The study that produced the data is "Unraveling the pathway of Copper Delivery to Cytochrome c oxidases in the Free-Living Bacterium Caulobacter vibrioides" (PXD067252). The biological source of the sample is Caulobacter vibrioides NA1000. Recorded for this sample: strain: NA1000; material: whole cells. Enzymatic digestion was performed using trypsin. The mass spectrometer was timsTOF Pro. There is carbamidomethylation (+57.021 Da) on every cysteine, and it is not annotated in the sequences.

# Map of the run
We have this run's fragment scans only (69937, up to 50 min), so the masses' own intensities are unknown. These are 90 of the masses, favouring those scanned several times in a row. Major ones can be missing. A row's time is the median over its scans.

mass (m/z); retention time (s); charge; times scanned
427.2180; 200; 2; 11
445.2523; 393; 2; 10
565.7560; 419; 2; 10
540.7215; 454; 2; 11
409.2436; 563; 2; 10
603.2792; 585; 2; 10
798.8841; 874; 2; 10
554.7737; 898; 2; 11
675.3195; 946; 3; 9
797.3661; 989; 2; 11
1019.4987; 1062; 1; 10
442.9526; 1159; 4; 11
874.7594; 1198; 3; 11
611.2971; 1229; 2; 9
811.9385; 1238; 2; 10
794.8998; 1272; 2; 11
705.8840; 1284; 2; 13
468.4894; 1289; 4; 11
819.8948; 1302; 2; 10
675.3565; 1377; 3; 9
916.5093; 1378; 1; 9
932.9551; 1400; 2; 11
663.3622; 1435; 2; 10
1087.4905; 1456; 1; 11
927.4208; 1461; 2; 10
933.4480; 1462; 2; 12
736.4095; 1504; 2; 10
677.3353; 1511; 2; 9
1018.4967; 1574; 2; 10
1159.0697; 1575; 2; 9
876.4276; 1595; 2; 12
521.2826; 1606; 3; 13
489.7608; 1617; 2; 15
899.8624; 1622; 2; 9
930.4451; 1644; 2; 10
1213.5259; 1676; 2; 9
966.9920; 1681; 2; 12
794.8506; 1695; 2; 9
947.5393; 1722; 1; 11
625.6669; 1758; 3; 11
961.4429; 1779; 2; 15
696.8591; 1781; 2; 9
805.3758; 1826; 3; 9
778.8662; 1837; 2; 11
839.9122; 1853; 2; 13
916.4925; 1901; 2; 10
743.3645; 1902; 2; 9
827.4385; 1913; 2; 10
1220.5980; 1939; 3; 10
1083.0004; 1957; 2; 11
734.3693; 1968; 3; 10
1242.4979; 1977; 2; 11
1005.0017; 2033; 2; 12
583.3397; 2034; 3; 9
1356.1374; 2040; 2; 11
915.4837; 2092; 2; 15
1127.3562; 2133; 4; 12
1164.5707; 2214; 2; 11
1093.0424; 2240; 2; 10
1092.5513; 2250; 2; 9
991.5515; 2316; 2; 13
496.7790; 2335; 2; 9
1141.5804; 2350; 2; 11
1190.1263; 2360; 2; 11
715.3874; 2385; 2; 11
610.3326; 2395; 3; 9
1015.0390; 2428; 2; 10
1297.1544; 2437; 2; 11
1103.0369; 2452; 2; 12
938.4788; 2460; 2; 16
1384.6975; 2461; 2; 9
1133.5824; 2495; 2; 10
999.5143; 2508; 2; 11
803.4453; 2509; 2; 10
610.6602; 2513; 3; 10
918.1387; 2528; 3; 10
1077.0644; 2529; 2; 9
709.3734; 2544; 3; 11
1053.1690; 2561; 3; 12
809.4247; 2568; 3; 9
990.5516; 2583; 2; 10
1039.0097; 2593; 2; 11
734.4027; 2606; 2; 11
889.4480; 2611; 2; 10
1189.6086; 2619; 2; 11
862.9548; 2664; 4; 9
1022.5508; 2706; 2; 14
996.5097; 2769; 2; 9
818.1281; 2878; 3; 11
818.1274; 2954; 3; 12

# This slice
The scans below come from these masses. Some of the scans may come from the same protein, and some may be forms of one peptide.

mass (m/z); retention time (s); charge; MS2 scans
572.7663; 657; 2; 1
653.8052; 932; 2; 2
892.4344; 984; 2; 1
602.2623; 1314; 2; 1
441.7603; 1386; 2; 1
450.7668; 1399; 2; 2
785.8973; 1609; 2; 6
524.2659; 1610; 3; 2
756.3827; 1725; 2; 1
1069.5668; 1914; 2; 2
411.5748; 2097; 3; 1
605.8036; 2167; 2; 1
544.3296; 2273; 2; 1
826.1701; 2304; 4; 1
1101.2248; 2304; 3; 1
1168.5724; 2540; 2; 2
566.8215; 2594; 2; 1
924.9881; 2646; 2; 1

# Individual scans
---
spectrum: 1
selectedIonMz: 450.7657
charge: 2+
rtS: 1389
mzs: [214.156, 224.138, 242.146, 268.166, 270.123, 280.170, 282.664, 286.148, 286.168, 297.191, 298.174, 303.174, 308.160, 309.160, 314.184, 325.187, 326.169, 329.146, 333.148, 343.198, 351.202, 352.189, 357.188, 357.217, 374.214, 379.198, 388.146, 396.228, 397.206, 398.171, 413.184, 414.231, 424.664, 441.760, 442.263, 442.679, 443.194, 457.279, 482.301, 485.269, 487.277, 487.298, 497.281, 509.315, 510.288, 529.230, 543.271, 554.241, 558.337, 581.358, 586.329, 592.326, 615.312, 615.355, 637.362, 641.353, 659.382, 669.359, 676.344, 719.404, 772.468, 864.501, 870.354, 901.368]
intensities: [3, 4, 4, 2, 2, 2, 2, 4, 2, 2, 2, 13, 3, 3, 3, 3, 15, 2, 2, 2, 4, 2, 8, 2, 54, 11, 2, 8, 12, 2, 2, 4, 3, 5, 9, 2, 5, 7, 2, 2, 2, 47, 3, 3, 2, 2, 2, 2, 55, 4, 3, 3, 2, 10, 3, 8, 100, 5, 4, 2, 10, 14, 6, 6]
Top candidate: QLTAIAGAR, 99%
Protein: UrcA family protein (CCNA_02728, A0A0H3CAK2)
Fragment matches:
y3	303.174
y4	374.214
y5	487.298
y6	558.337
y7	659.382
y8	772.468
b2	242.146
b3	343.198
b4	414.231
y3-NH3	286.148
y4-NH3	357.188
b2-H2O	224.138
b3-H2O	325.187
b3-NH3	326.169
b4-H2O	396.228
b4-NH3	397.206
b5-H2O	509.315
b5-NH3	510.288
b7-H2O	637.362
a2	214.156
parent-H2O²⁺	441.760

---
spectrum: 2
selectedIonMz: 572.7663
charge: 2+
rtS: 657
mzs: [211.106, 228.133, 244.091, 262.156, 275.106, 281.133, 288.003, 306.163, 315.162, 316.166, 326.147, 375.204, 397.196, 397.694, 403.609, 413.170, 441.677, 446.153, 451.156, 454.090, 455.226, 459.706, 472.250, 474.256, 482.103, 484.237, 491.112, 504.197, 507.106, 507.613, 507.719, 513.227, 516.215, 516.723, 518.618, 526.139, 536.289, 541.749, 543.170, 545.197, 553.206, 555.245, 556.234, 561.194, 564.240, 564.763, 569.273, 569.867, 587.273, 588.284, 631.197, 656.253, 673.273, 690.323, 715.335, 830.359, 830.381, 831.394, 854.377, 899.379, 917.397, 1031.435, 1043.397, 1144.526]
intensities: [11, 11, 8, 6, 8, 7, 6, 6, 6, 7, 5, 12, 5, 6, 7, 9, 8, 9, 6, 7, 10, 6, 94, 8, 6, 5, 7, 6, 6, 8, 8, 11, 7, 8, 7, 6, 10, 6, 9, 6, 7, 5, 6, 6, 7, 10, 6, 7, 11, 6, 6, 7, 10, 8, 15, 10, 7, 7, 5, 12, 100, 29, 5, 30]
Top candidate: LNSDQDPNNK, 99%
Protein: Glucoamylase (CCNA_02365, A0A0H3C8W2)
Fragment matches:
y3	375.204
y4	472.250
y5	587.273
y6	715.335
y7	830.359
y8	917.397
y9	1031.435
y9²⁺	516.215
b2	228.133
b3	315.162
b6	673.273
y4-NH3	455.226
y5-H2O	569.273
y8-H2O	899.379
y9-NH3²⁺	507.719
b2-NH3	211.106
b4-NH3	413.170
b6-NH3	656.253
internal DQ	244.091
internal PNN	326.147
internal SDQD	446.153

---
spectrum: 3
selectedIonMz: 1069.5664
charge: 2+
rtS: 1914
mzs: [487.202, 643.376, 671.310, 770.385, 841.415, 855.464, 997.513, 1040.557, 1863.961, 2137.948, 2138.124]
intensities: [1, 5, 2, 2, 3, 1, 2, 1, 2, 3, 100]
Top candidate: GHYELAVAGLSGKPDPTAVQK, 90%
Protein: Glucoamylase (CCNA_02365, A0A0H3C8W2)
Fragment matches:
y6	643.376
y8	855.464
y10	1040.557
b4	487.202
b6	671.310
b7	770.385
b8	841.415
b19	1863.961
parent	2138.124

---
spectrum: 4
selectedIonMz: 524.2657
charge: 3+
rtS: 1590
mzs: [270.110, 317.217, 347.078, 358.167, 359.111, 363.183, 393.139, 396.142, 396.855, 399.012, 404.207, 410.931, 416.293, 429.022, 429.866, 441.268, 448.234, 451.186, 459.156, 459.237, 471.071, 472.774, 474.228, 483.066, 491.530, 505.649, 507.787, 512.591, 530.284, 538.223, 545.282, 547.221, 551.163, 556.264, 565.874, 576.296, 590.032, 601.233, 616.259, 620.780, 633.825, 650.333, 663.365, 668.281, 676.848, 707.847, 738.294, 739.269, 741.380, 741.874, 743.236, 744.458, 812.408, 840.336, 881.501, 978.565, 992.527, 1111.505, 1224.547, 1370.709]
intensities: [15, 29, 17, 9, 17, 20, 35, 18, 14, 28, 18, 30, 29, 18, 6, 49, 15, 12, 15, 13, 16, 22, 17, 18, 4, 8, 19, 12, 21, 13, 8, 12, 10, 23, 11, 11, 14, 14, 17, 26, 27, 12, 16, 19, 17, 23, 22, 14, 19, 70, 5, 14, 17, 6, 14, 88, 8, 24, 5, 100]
Top candidate: AEDYNPHQSIVGIK, 90%
Protein: 3-hydroxyacyl-[acyl-carrier-protein] dehydratase FabZ (fabZ, B8GWR2)
Fragment matches:
y3	317.217
y4	416.293
y7	744.458
y8²⁺	441.268
y9	978.565
y12	1370.709
y12-H2O²⁺	676.848
y13-H2O²⁺	741.380
y13-NH3²⁺	741.874
internal DYN	393.139

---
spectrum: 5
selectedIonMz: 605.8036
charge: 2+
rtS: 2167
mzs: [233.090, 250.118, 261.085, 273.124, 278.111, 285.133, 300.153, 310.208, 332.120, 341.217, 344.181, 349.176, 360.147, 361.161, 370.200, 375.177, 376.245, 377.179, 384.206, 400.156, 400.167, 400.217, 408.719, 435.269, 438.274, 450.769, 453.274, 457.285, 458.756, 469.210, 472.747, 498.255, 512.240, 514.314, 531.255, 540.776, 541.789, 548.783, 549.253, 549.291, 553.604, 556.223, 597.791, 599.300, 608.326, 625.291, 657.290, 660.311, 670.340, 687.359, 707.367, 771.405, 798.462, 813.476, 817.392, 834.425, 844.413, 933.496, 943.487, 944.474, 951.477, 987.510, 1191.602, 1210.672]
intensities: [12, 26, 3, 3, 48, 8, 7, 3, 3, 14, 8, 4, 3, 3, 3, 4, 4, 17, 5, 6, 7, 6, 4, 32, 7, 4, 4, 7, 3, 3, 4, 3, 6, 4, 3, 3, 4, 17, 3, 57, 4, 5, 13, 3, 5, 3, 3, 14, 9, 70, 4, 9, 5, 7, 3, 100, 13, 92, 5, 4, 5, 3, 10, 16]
Top candidate: NYVFHDFLR, 99%
Protein: Lipopolysaccharide biosynthesis protein (CCNA_00667, A0A0H3C6B7)
Fragment matches:
y3	435.269
y5	687.359
y5²⁺	344.181
y6	834.425
y7	933.496
y8²⁺	548.783
b2	278.111
b3	377.179
y5-NH3	670.340
y6-NH3	817.392
y6-H2O²⁺	408.719
b2-NH3	261.085
a2	250.118
internal FH	285.133

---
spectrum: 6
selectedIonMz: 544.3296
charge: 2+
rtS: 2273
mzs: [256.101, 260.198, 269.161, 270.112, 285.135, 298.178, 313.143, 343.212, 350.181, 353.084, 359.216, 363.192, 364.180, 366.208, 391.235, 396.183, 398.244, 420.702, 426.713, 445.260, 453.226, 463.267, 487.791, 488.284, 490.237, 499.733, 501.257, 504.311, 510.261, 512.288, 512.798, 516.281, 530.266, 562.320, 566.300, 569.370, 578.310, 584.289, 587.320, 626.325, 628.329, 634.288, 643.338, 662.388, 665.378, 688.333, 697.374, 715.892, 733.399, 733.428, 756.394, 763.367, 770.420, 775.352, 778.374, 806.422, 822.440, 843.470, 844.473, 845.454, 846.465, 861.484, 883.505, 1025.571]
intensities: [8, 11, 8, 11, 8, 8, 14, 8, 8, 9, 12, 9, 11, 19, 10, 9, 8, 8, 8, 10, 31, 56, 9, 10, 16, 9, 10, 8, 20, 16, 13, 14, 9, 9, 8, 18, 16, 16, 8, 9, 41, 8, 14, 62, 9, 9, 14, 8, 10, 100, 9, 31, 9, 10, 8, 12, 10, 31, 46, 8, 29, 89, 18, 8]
Top candidate: LLQASALMLK, 99%
Protein: Glucoamylase (CCNA_02365, A0A0H3C8W2)
Fragment matches:
y2	260.198
y3	391.235
y6	662.388
y7	733.428
y8	861.484
y9²⁺	487.791
y8-H2O	843.470
y8-NH3	844.473

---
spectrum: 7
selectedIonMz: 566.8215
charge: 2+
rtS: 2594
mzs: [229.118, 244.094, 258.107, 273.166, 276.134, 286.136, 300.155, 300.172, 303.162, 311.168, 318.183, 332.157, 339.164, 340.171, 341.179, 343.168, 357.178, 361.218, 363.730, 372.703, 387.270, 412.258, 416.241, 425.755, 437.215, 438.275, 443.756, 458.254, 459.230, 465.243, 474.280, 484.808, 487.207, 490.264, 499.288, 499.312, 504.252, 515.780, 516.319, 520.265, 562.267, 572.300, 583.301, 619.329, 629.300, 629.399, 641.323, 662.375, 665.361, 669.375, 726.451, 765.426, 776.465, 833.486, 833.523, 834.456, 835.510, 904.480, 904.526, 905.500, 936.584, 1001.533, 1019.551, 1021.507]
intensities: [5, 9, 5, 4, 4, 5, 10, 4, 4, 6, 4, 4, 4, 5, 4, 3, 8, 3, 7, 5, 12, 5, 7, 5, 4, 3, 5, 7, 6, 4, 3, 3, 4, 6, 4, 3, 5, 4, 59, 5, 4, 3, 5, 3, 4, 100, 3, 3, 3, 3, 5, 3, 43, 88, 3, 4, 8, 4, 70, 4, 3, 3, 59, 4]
Top candidate: LDAGFLELVR, 99%
Protein: Glucoamylase (CCNA_02365, A0A0H3C8W2)
Fragment matches:
y3	387.270
y4	516.319
y5	629.399
y6	776.465
y7	833.486
y8	904.526
y9	1019.551
b2	229.118
b3	300.155
b4	357.178
b5	504.252
y4-NH3	499.288
y8-H2O²⁺	443.756
y9-H2O	1001.533
b4-H2O	339.164
internal DAG	244.094
internal AGF	276.134
internal GFL	318.183

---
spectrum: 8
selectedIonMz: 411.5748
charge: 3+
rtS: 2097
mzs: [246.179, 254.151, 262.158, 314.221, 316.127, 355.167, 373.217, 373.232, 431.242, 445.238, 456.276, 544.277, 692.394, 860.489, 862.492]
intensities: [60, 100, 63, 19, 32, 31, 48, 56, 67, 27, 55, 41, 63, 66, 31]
Top candidate: MLKPAADFLVK, 90%
Protein: Glucoamylase (CCNA_02365, A0A0H3C8W2)
Fragment matches:
y2	246.179
y6	692.394
y8	860.489
b3	373.232
y7-H2O²⁺	373.217
b5-H2O²⁺	262.158

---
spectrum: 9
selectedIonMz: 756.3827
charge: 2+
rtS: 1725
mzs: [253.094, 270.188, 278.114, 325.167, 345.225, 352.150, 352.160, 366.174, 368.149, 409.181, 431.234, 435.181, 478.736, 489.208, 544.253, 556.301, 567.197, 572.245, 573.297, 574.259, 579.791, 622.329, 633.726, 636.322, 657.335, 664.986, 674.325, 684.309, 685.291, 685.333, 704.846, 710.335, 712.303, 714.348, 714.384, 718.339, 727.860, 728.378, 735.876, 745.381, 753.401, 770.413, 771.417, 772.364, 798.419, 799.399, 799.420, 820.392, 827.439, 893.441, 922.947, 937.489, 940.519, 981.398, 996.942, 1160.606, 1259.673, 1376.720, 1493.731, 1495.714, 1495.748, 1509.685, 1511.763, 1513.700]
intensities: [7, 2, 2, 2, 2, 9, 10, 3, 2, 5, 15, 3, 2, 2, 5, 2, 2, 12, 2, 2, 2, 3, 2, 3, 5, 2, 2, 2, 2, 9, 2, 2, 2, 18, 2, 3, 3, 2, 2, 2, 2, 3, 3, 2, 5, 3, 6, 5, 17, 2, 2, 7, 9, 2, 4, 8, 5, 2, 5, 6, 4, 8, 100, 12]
Top candidate: HDVGYILPADGQAR, 99%
Protein: Lipopolysaccharide biosynthesis protein (CCNA_00667, A0A0H3C6B7)
Fragment matches:
y4	431.234
y7	714.348
y8	827.439
y9	940.519
y11	1160.606
y12	1259.673
b2	253.094
b3	352.160
b4	409.181
b5	572.245
b6	685.333
b7	798.419
a5	544.253
a6	657.335
a7	770.413
parent	1511.763

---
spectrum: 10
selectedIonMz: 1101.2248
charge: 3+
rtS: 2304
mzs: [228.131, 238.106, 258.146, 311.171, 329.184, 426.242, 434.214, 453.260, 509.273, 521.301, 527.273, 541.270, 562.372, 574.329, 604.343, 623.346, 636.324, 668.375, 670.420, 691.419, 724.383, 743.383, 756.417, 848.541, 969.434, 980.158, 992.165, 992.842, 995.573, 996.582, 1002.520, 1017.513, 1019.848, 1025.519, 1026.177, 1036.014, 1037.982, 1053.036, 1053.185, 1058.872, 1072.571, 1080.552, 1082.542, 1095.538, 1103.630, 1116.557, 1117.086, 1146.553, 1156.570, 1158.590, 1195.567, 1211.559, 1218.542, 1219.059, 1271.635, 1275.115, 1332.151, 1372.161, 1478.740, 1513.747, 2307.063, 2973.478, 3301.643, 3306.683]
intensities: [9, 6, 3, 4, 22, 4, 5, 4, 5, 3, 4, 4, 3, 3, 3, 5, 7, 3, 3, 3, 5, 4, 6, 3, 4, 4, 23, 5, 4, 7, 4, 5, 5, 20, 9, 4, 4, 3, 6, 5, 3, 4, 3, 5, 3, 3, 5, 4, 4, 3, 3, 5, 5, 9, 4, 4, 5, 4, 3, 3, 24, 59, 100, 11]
Top candidate: GAVTPTLLLEPHMANTGGGDVGAASASALTAHEGK, 90%
Protein: Glucoamylase (CCNA_02365, A0A0H3C8W2)
Fragment matches:
y5	541.270
y25	2307.063
y26²⁺	1218.542
y27²⁺	1275.115
y31	2973.478
b3	228.131
b4	329.184
b5	426.242
b6	527.273
b10	995.573
b23²⁺	1080.552
y31-NH3²⁺	1478.740
b4-H2O	311.171
b6-H2O	509.273
b9-H2O	848.541
b22-H2O²⁺	1036.014
parent-NH3³⁺	1095.538
parent	3301.643

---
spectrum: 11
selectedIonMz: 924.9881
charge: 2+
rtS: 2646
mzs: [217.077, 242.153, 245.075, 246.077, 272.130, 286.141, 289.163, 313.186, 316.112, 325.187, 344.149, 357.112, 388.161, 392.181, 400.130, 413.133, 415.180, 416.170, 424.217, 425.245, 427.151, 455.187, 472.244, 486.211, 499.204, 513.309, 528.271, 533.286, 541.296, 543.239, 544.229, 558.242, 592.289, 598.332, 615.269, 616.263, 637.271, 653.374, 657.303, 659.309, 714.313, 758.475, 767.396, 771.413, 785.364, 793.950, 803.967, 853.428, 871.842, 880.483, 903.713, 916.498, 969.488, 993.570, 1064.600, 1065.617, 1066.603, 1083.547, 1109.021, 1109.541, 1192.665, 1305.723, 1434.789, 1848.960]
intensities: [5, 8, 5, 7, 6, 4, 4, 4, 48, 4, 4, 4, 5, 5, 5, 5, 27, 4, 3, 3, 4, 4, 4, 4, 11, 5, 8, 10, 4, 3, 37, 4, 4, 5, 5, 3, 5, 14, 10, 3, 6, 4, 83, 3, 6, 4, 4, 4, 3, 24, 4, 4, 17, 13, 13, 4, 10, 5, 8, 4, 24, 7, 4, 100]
Top candidate: DEAVEIGAALLPHMLNR, 99%
Protein: Lipopolysaccharide biosynthesis protein (CCNA_00667, A0A0H3C6B7)
Fragment matches:
y2	289.163
y4	533.286
y6	767.396
y7	880.483
y8	993.570
y9	1064.600
y11	1192.665
y12	1305.723
y12²⁺	653.374
y13	1434.789
b2	245.075
b3	316.112
b4	415.180
b5	544.229
b6	657.303
b8	785.364
b10	969.488
y2-NH3	272.130
y15-H2O²⁺	793.950
parent	1848.960
internal IGAA	313.186

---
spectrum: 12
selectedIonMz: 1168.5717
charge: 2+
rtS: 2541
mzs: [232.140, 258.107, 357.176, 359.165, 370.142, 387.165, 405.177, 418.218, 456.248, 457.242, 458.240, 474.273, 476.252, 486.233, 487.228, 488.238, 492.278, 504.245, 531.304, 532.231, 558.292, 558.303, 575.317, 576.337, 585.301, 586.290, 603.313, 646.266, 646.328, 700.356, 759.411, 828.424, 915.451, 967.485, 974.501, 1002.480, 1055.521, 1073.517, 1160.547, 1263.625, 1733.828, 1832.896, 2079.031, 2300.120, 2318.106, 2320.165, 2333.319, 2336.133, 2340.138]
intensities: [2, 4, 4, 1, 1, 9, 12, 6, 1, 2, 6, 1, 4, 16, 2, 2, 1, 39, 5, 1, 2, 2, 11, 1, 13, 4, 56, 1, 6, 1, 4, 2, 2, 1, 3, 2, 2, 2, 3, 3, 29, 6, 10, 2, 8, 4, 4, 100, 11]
Top candidate: EQFVVPQSSAGTMSQIDLWGR, 99%
Protein: UrcA family protein (CCNA_02728, A0A0H3CAK2)
Fragment matches:
y2	232.140
y3	418.218
y4	531.304
y5	646.328
y6	759.411
y8	974.501
y11	1263.625
y16	1733.828
y17	1832.896
y19	2079.031
b2	258.107
b3	405.177
b4	504.245
b5	603.313
b6	700.356
b7	828.424
b8	915.451
b9	1002.480
b10	1073.517
b3-H2O	387.165
b4-H2O	486.233
b5-H2O	585.301
b5-NH3	586.290
b10-H2O	1055.521
a4	476.252
a5	575.317
parent	2336.133
internal QID	357.176
internal QFVV	474.273

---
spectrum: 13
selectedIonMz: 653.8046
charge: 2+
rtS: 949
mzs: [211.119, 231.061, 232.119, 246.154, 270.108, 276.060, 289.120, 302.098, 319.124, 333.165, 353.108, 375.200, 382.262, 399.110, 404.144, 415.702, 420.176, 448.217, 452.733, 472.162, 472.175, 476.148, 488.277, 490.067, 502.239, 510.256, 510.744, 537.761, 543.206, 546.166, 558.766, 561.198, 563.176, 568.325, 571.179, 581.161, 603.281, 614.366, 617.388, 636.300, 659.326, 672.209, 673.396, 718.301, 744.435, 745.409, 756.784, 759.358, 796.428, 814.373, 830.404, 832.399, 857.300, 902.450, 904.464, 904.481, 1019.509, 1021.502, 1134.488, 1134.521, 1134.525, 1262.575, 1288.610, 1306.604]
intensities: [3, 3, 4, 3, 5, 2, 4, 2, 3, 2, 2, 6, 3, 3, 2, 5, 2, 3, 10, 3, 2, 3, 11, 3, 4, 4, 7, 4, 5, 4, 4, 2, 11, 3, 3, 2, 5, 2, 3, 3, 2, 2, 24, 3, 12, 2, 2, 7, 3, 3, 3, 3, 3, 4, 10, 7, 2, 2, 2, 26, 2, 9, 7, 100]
Top candidate: TADDCAGKLEAR, 99%
Protein: Glucoamylase (CCNA_02365, A0A0H3C8W2)
Fragment matches:
y2	246.154
y3	375.200
y4	488.277
y6	673.396
y7	744.435
y8	904.464
y8²⁺	452.733
y9	1019.509
y9²⁺	510.256
y10	1134.521
y11²⁺	603.281
b5	563.176
y10-H2O²⁺	558.766
b3-H2O	270.108
parent	1306.604
internal ADD	302.098

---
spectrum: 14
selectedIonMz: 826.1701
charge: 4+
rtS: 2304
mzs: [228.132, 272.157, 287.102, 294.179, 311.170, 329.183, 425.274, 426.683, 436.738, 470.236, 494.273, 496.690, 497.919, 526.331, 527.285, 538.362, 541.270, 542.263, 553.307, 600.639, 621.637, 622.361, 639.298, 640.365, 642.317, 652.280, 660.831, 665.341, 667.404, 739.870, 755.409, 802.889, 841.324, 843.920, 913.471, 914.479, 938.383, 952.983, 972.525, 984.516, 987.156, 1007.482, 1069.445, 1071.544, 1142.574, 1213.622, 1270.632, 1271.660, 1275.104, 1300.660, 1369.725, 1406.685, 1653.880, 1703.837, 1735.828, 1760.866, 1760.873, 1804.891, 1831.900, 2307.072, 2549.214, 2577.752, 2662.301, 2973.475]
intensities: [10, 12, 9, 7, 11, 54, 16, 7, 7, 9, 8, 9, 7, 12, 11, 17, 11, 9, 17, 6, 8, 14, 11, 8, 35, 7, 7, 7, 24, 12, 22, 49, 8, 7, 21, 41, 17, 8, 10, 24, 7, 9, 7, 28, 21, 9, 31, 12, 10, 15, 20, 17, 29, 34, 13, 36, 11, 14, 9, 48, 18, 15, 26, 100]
The same neutral mass as scan 10, in a different charge state and at about the same time. The peaks in common include that scan's b3, b4, b6, y5, y25, y27²⁺ and y31.
Top candidate: GAVTPTLLLEPHMANTGGGDVGAASASALTAHEGK, 99%
Protein: Glucoamylase (CCNA_02365, A0A0H3C8W2)
Fragment matches:
y4	470.236
y5	541.270
y6	642.317
y7	755.409
y9	913.471
y10	984.516
y11	1071.544
y12	1142.574
y13	1213.622
y14	1270.632
y15	1369.725
y25	2307.072
y27	2549.214
y27²⁺	1275.104
y28	2662.301
y31	2973.475
b3	228.132
b4	329.183
b6	527.285
b7	640.365
b18	1760.873
b4-H2O	311.170
b7-H2O	622.361
b17-NH3²⁺	843.920
internal PTLL	425.274
internal PTLLL	538.362
internal PTLLLE	667.404

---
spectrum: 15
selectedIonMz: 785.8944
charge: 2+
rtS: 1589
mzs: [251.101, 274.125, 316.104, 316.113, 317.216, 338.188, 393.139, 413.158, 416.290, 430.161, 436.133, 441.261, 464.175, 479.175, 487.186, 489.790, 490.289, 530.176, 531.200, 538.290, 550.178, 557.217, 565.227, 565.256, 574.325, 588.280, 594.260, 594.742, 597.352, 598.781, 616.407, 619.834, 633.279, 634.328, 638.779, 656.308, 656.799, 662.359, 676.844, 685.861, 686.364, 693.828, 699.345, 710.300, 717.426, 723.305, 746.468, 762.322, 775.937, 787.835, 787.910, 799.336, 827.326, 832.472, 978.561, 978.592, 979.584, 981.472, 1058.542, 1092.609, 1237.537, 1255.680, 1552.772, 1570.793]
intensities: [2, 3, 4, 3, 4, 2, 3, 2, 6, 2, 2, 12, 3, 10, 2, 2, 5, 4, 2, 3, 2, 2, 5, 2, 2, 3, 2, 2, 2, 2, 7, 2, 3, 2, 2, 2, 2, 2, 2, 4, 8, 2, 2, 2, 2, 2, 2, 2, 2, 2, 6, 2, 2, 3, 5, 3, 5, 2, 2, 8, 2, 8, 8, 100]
The same neutral mass as scan 4, in a different charge state and at about the same time. Shared peaks include scan 4's y3, y4, y8²⁺ and y9.
Top candidate: AEDYNPHQSIVGIK, 99%
Protein: 3-hydroxyacyl-[acyl-carrier-protein] dehydratase FabZ (fabZ, B8GWR2)
Fragment matches:
y3	317.216
y4	416.290
y6	616.407
y8²⁺	441.261
y9	978.561
y9²⁺	489.790
y10	1092.609
y11	1255.680
y12²⁺	685.861
b3	316.113
b4	479.175
b7	827.326
b12²⁺	656.308
y10-NH3²⁺	538.290
y11-NH3²⁺	619.834
y12-H2O²⁺	676.844
b11-NH3	1237.537
a7	799.336
internal DYN	393.139
internal PHQSIV	662.359

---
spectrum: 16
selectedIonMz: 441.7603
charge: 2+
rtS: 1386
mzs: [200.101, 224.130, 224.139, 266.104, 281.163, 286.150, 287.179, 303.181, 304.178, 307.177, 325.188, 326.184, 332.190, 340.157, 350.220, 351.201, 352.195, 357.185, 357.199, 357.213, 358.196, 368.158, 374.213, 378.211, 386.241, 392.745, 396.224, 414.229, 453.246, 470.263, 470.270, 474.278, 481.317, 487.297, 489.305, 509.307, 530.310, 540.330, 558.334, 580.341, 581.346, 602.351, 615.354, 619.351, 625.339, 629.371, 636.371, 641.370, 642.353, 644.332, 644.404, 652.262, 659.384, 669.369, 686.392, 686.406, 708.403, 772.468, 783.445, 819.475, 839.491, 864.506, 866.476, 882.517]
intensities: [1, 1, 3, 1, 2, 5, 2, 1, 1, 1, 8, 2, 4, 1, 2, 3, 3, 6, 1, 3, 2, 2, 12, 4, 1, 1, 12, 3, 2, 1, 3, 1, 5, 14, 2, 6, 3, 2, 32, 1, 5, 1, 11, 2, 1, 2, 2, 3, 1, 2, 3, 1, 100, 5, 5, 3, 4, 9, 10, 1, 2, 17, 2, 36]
Top candidate: unassigned

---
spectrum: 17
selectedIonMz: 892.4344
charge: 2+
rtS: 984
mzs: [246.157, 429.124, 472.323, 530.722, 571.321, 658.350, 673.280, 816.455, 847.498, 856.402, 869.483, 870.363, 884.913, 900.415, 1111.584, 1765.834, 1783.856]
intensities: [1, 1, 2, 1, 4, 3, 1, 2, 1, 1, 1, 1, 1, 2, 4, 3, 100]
Top candidate: LNSDQDPNNKSPVEAR, 90%
Protein: Glucoamylase (CCNA_02365, A0A0H3C8W2)
Fragment matches:
y2	246.157
y5	571.321
y6	658.350
y10	1111.584
b6	673.280
parent	1783.856

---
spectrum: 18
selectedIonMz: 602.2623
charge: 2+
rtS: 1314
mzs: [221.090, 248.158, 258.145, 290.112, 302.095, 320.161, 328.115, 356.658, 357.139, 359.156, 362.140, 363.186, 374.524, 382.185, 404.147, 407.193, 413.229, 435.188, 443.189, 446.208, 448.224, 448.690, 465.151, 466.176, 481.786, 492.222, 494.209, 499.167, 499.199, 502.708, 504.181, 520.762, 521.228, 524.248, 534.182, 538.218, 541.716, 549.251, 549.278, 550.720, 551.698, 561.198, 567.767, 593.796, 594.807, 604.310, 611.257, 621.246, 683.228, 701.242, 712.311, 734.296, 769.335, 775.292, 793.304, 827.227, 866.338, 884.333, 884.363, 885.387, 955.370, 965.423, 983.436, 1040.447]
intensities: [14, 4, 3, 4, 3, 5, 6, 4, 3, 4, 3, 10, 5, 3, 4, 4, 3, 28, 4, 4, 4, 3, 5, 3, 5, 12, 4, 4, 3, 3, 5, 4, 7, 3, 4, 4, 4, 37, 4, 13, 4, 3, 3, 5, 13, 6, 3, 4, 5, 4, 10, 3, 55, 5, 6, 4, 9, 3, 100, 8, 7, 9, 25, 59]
Top candidate: YGVDGYGEDTK, 99%
Protein: Glucoamylase (CCNA_02365, A0A0H3C8W2)
Fragment matches:
y2	248.158
y3	363.186
y4	492.222
y5	549.251
y6	712.311
y6²⁺	356.658
y7	769.335
y8	884.363
y9	983.436
y10	1040.447
b2	221.090
b3	320.161
b4	435.188
y8-H2O	866.338
y9-H2O	965.423
a4	407.193
internal GED	302.095

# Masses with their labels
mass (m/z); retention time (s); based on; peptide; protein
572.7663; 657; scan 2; LNSDQDPNNK; Glucoamylase (A0A0H3C8W2)
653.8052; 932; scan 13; TADDCAGKLEAR; Glucoamylase (A0A0H3C8W2)
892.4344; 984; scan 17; LNSDQDPNNKSPVEAR; Glucoamylase (A0A0H3C8W2)
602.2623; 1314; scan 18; YGVDGYGEDTK; Glucoamylase (A0A0H3C8W2)
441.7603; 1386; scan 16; unassigned; -
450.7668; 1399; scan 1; QLTAIAGAR; UrcA family protein (A0A0H3CAK2)
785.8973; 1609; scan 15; AEDYNPHQSIVGIK; fabZ
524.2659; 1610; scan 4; AEDYNPHQSIVGIK; fabZ
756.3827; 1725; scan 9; HDVGYILPADGQAR; Lipopolysaccharide biosynthesis protein (A0A0H3C6B7)
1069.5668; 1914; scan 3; GHYELAVAGLSGKPDPTAVQK; Glucoamylase (A0A0H3C8W2)
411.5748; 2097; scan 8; MLKPAADFLVK; Glucoamylase (A0A0H3C8W2)
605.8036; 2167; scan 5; NYVFHDFLR; Lipopolysaccharide biosynthesis protein (A0A0H3C6B7)
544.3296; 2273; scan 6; LLQASALMLK; Glucoamylase (A0A0H3C8W2)
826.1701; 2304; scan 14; GAVTPTLLLEPHMANTGGGDVGAASASALTAHEGK; Glucoamylase (A0A0H3C8W2)
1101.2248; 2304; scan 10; GAVTPTLLLEPHMANTGGGDVGAASASALTAHEGK; Glucoamylase (A0A0H3C8W2)
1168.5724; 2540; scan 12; EQFVVPQSSAGTMSQIDLWGR; UrcA family protein (A0A0H3CAK2)
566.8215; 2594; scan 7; LDAGFLELVR; Glucoamylase (A0A0H3C8W2)
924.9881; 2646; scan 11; DEAVEIGAALLPHMLNR; Lipopolysaccharide biosynthesis protein (A0A0H3C6B7)

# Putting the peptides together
- Scans 1 and 12: 2 peptides of UrcA family protein (CCNA_02728, A0A0H3CAK2). These scans cover residues 24-53 of its 101 residues.
- Scans 2, 3, 6, 7, 8, 10, 13, 14, 17 and 18: 9 peptides of Glucoamylase (CCNA_02365, A0A0H3C8W2). These scans cover residues 158-192, 310-319, 449-459, 522-533, 550-565, 577-586, 634-644 and 672-692 of its 771 residues.
- Scans 5, 9 and 11: 3 peptides of Lipopolysaccharide biosynthesis protein (CCNA_00667, A0A0H3C6B7). These scans cover residues 191-216 and 328-341 of its 394 residues.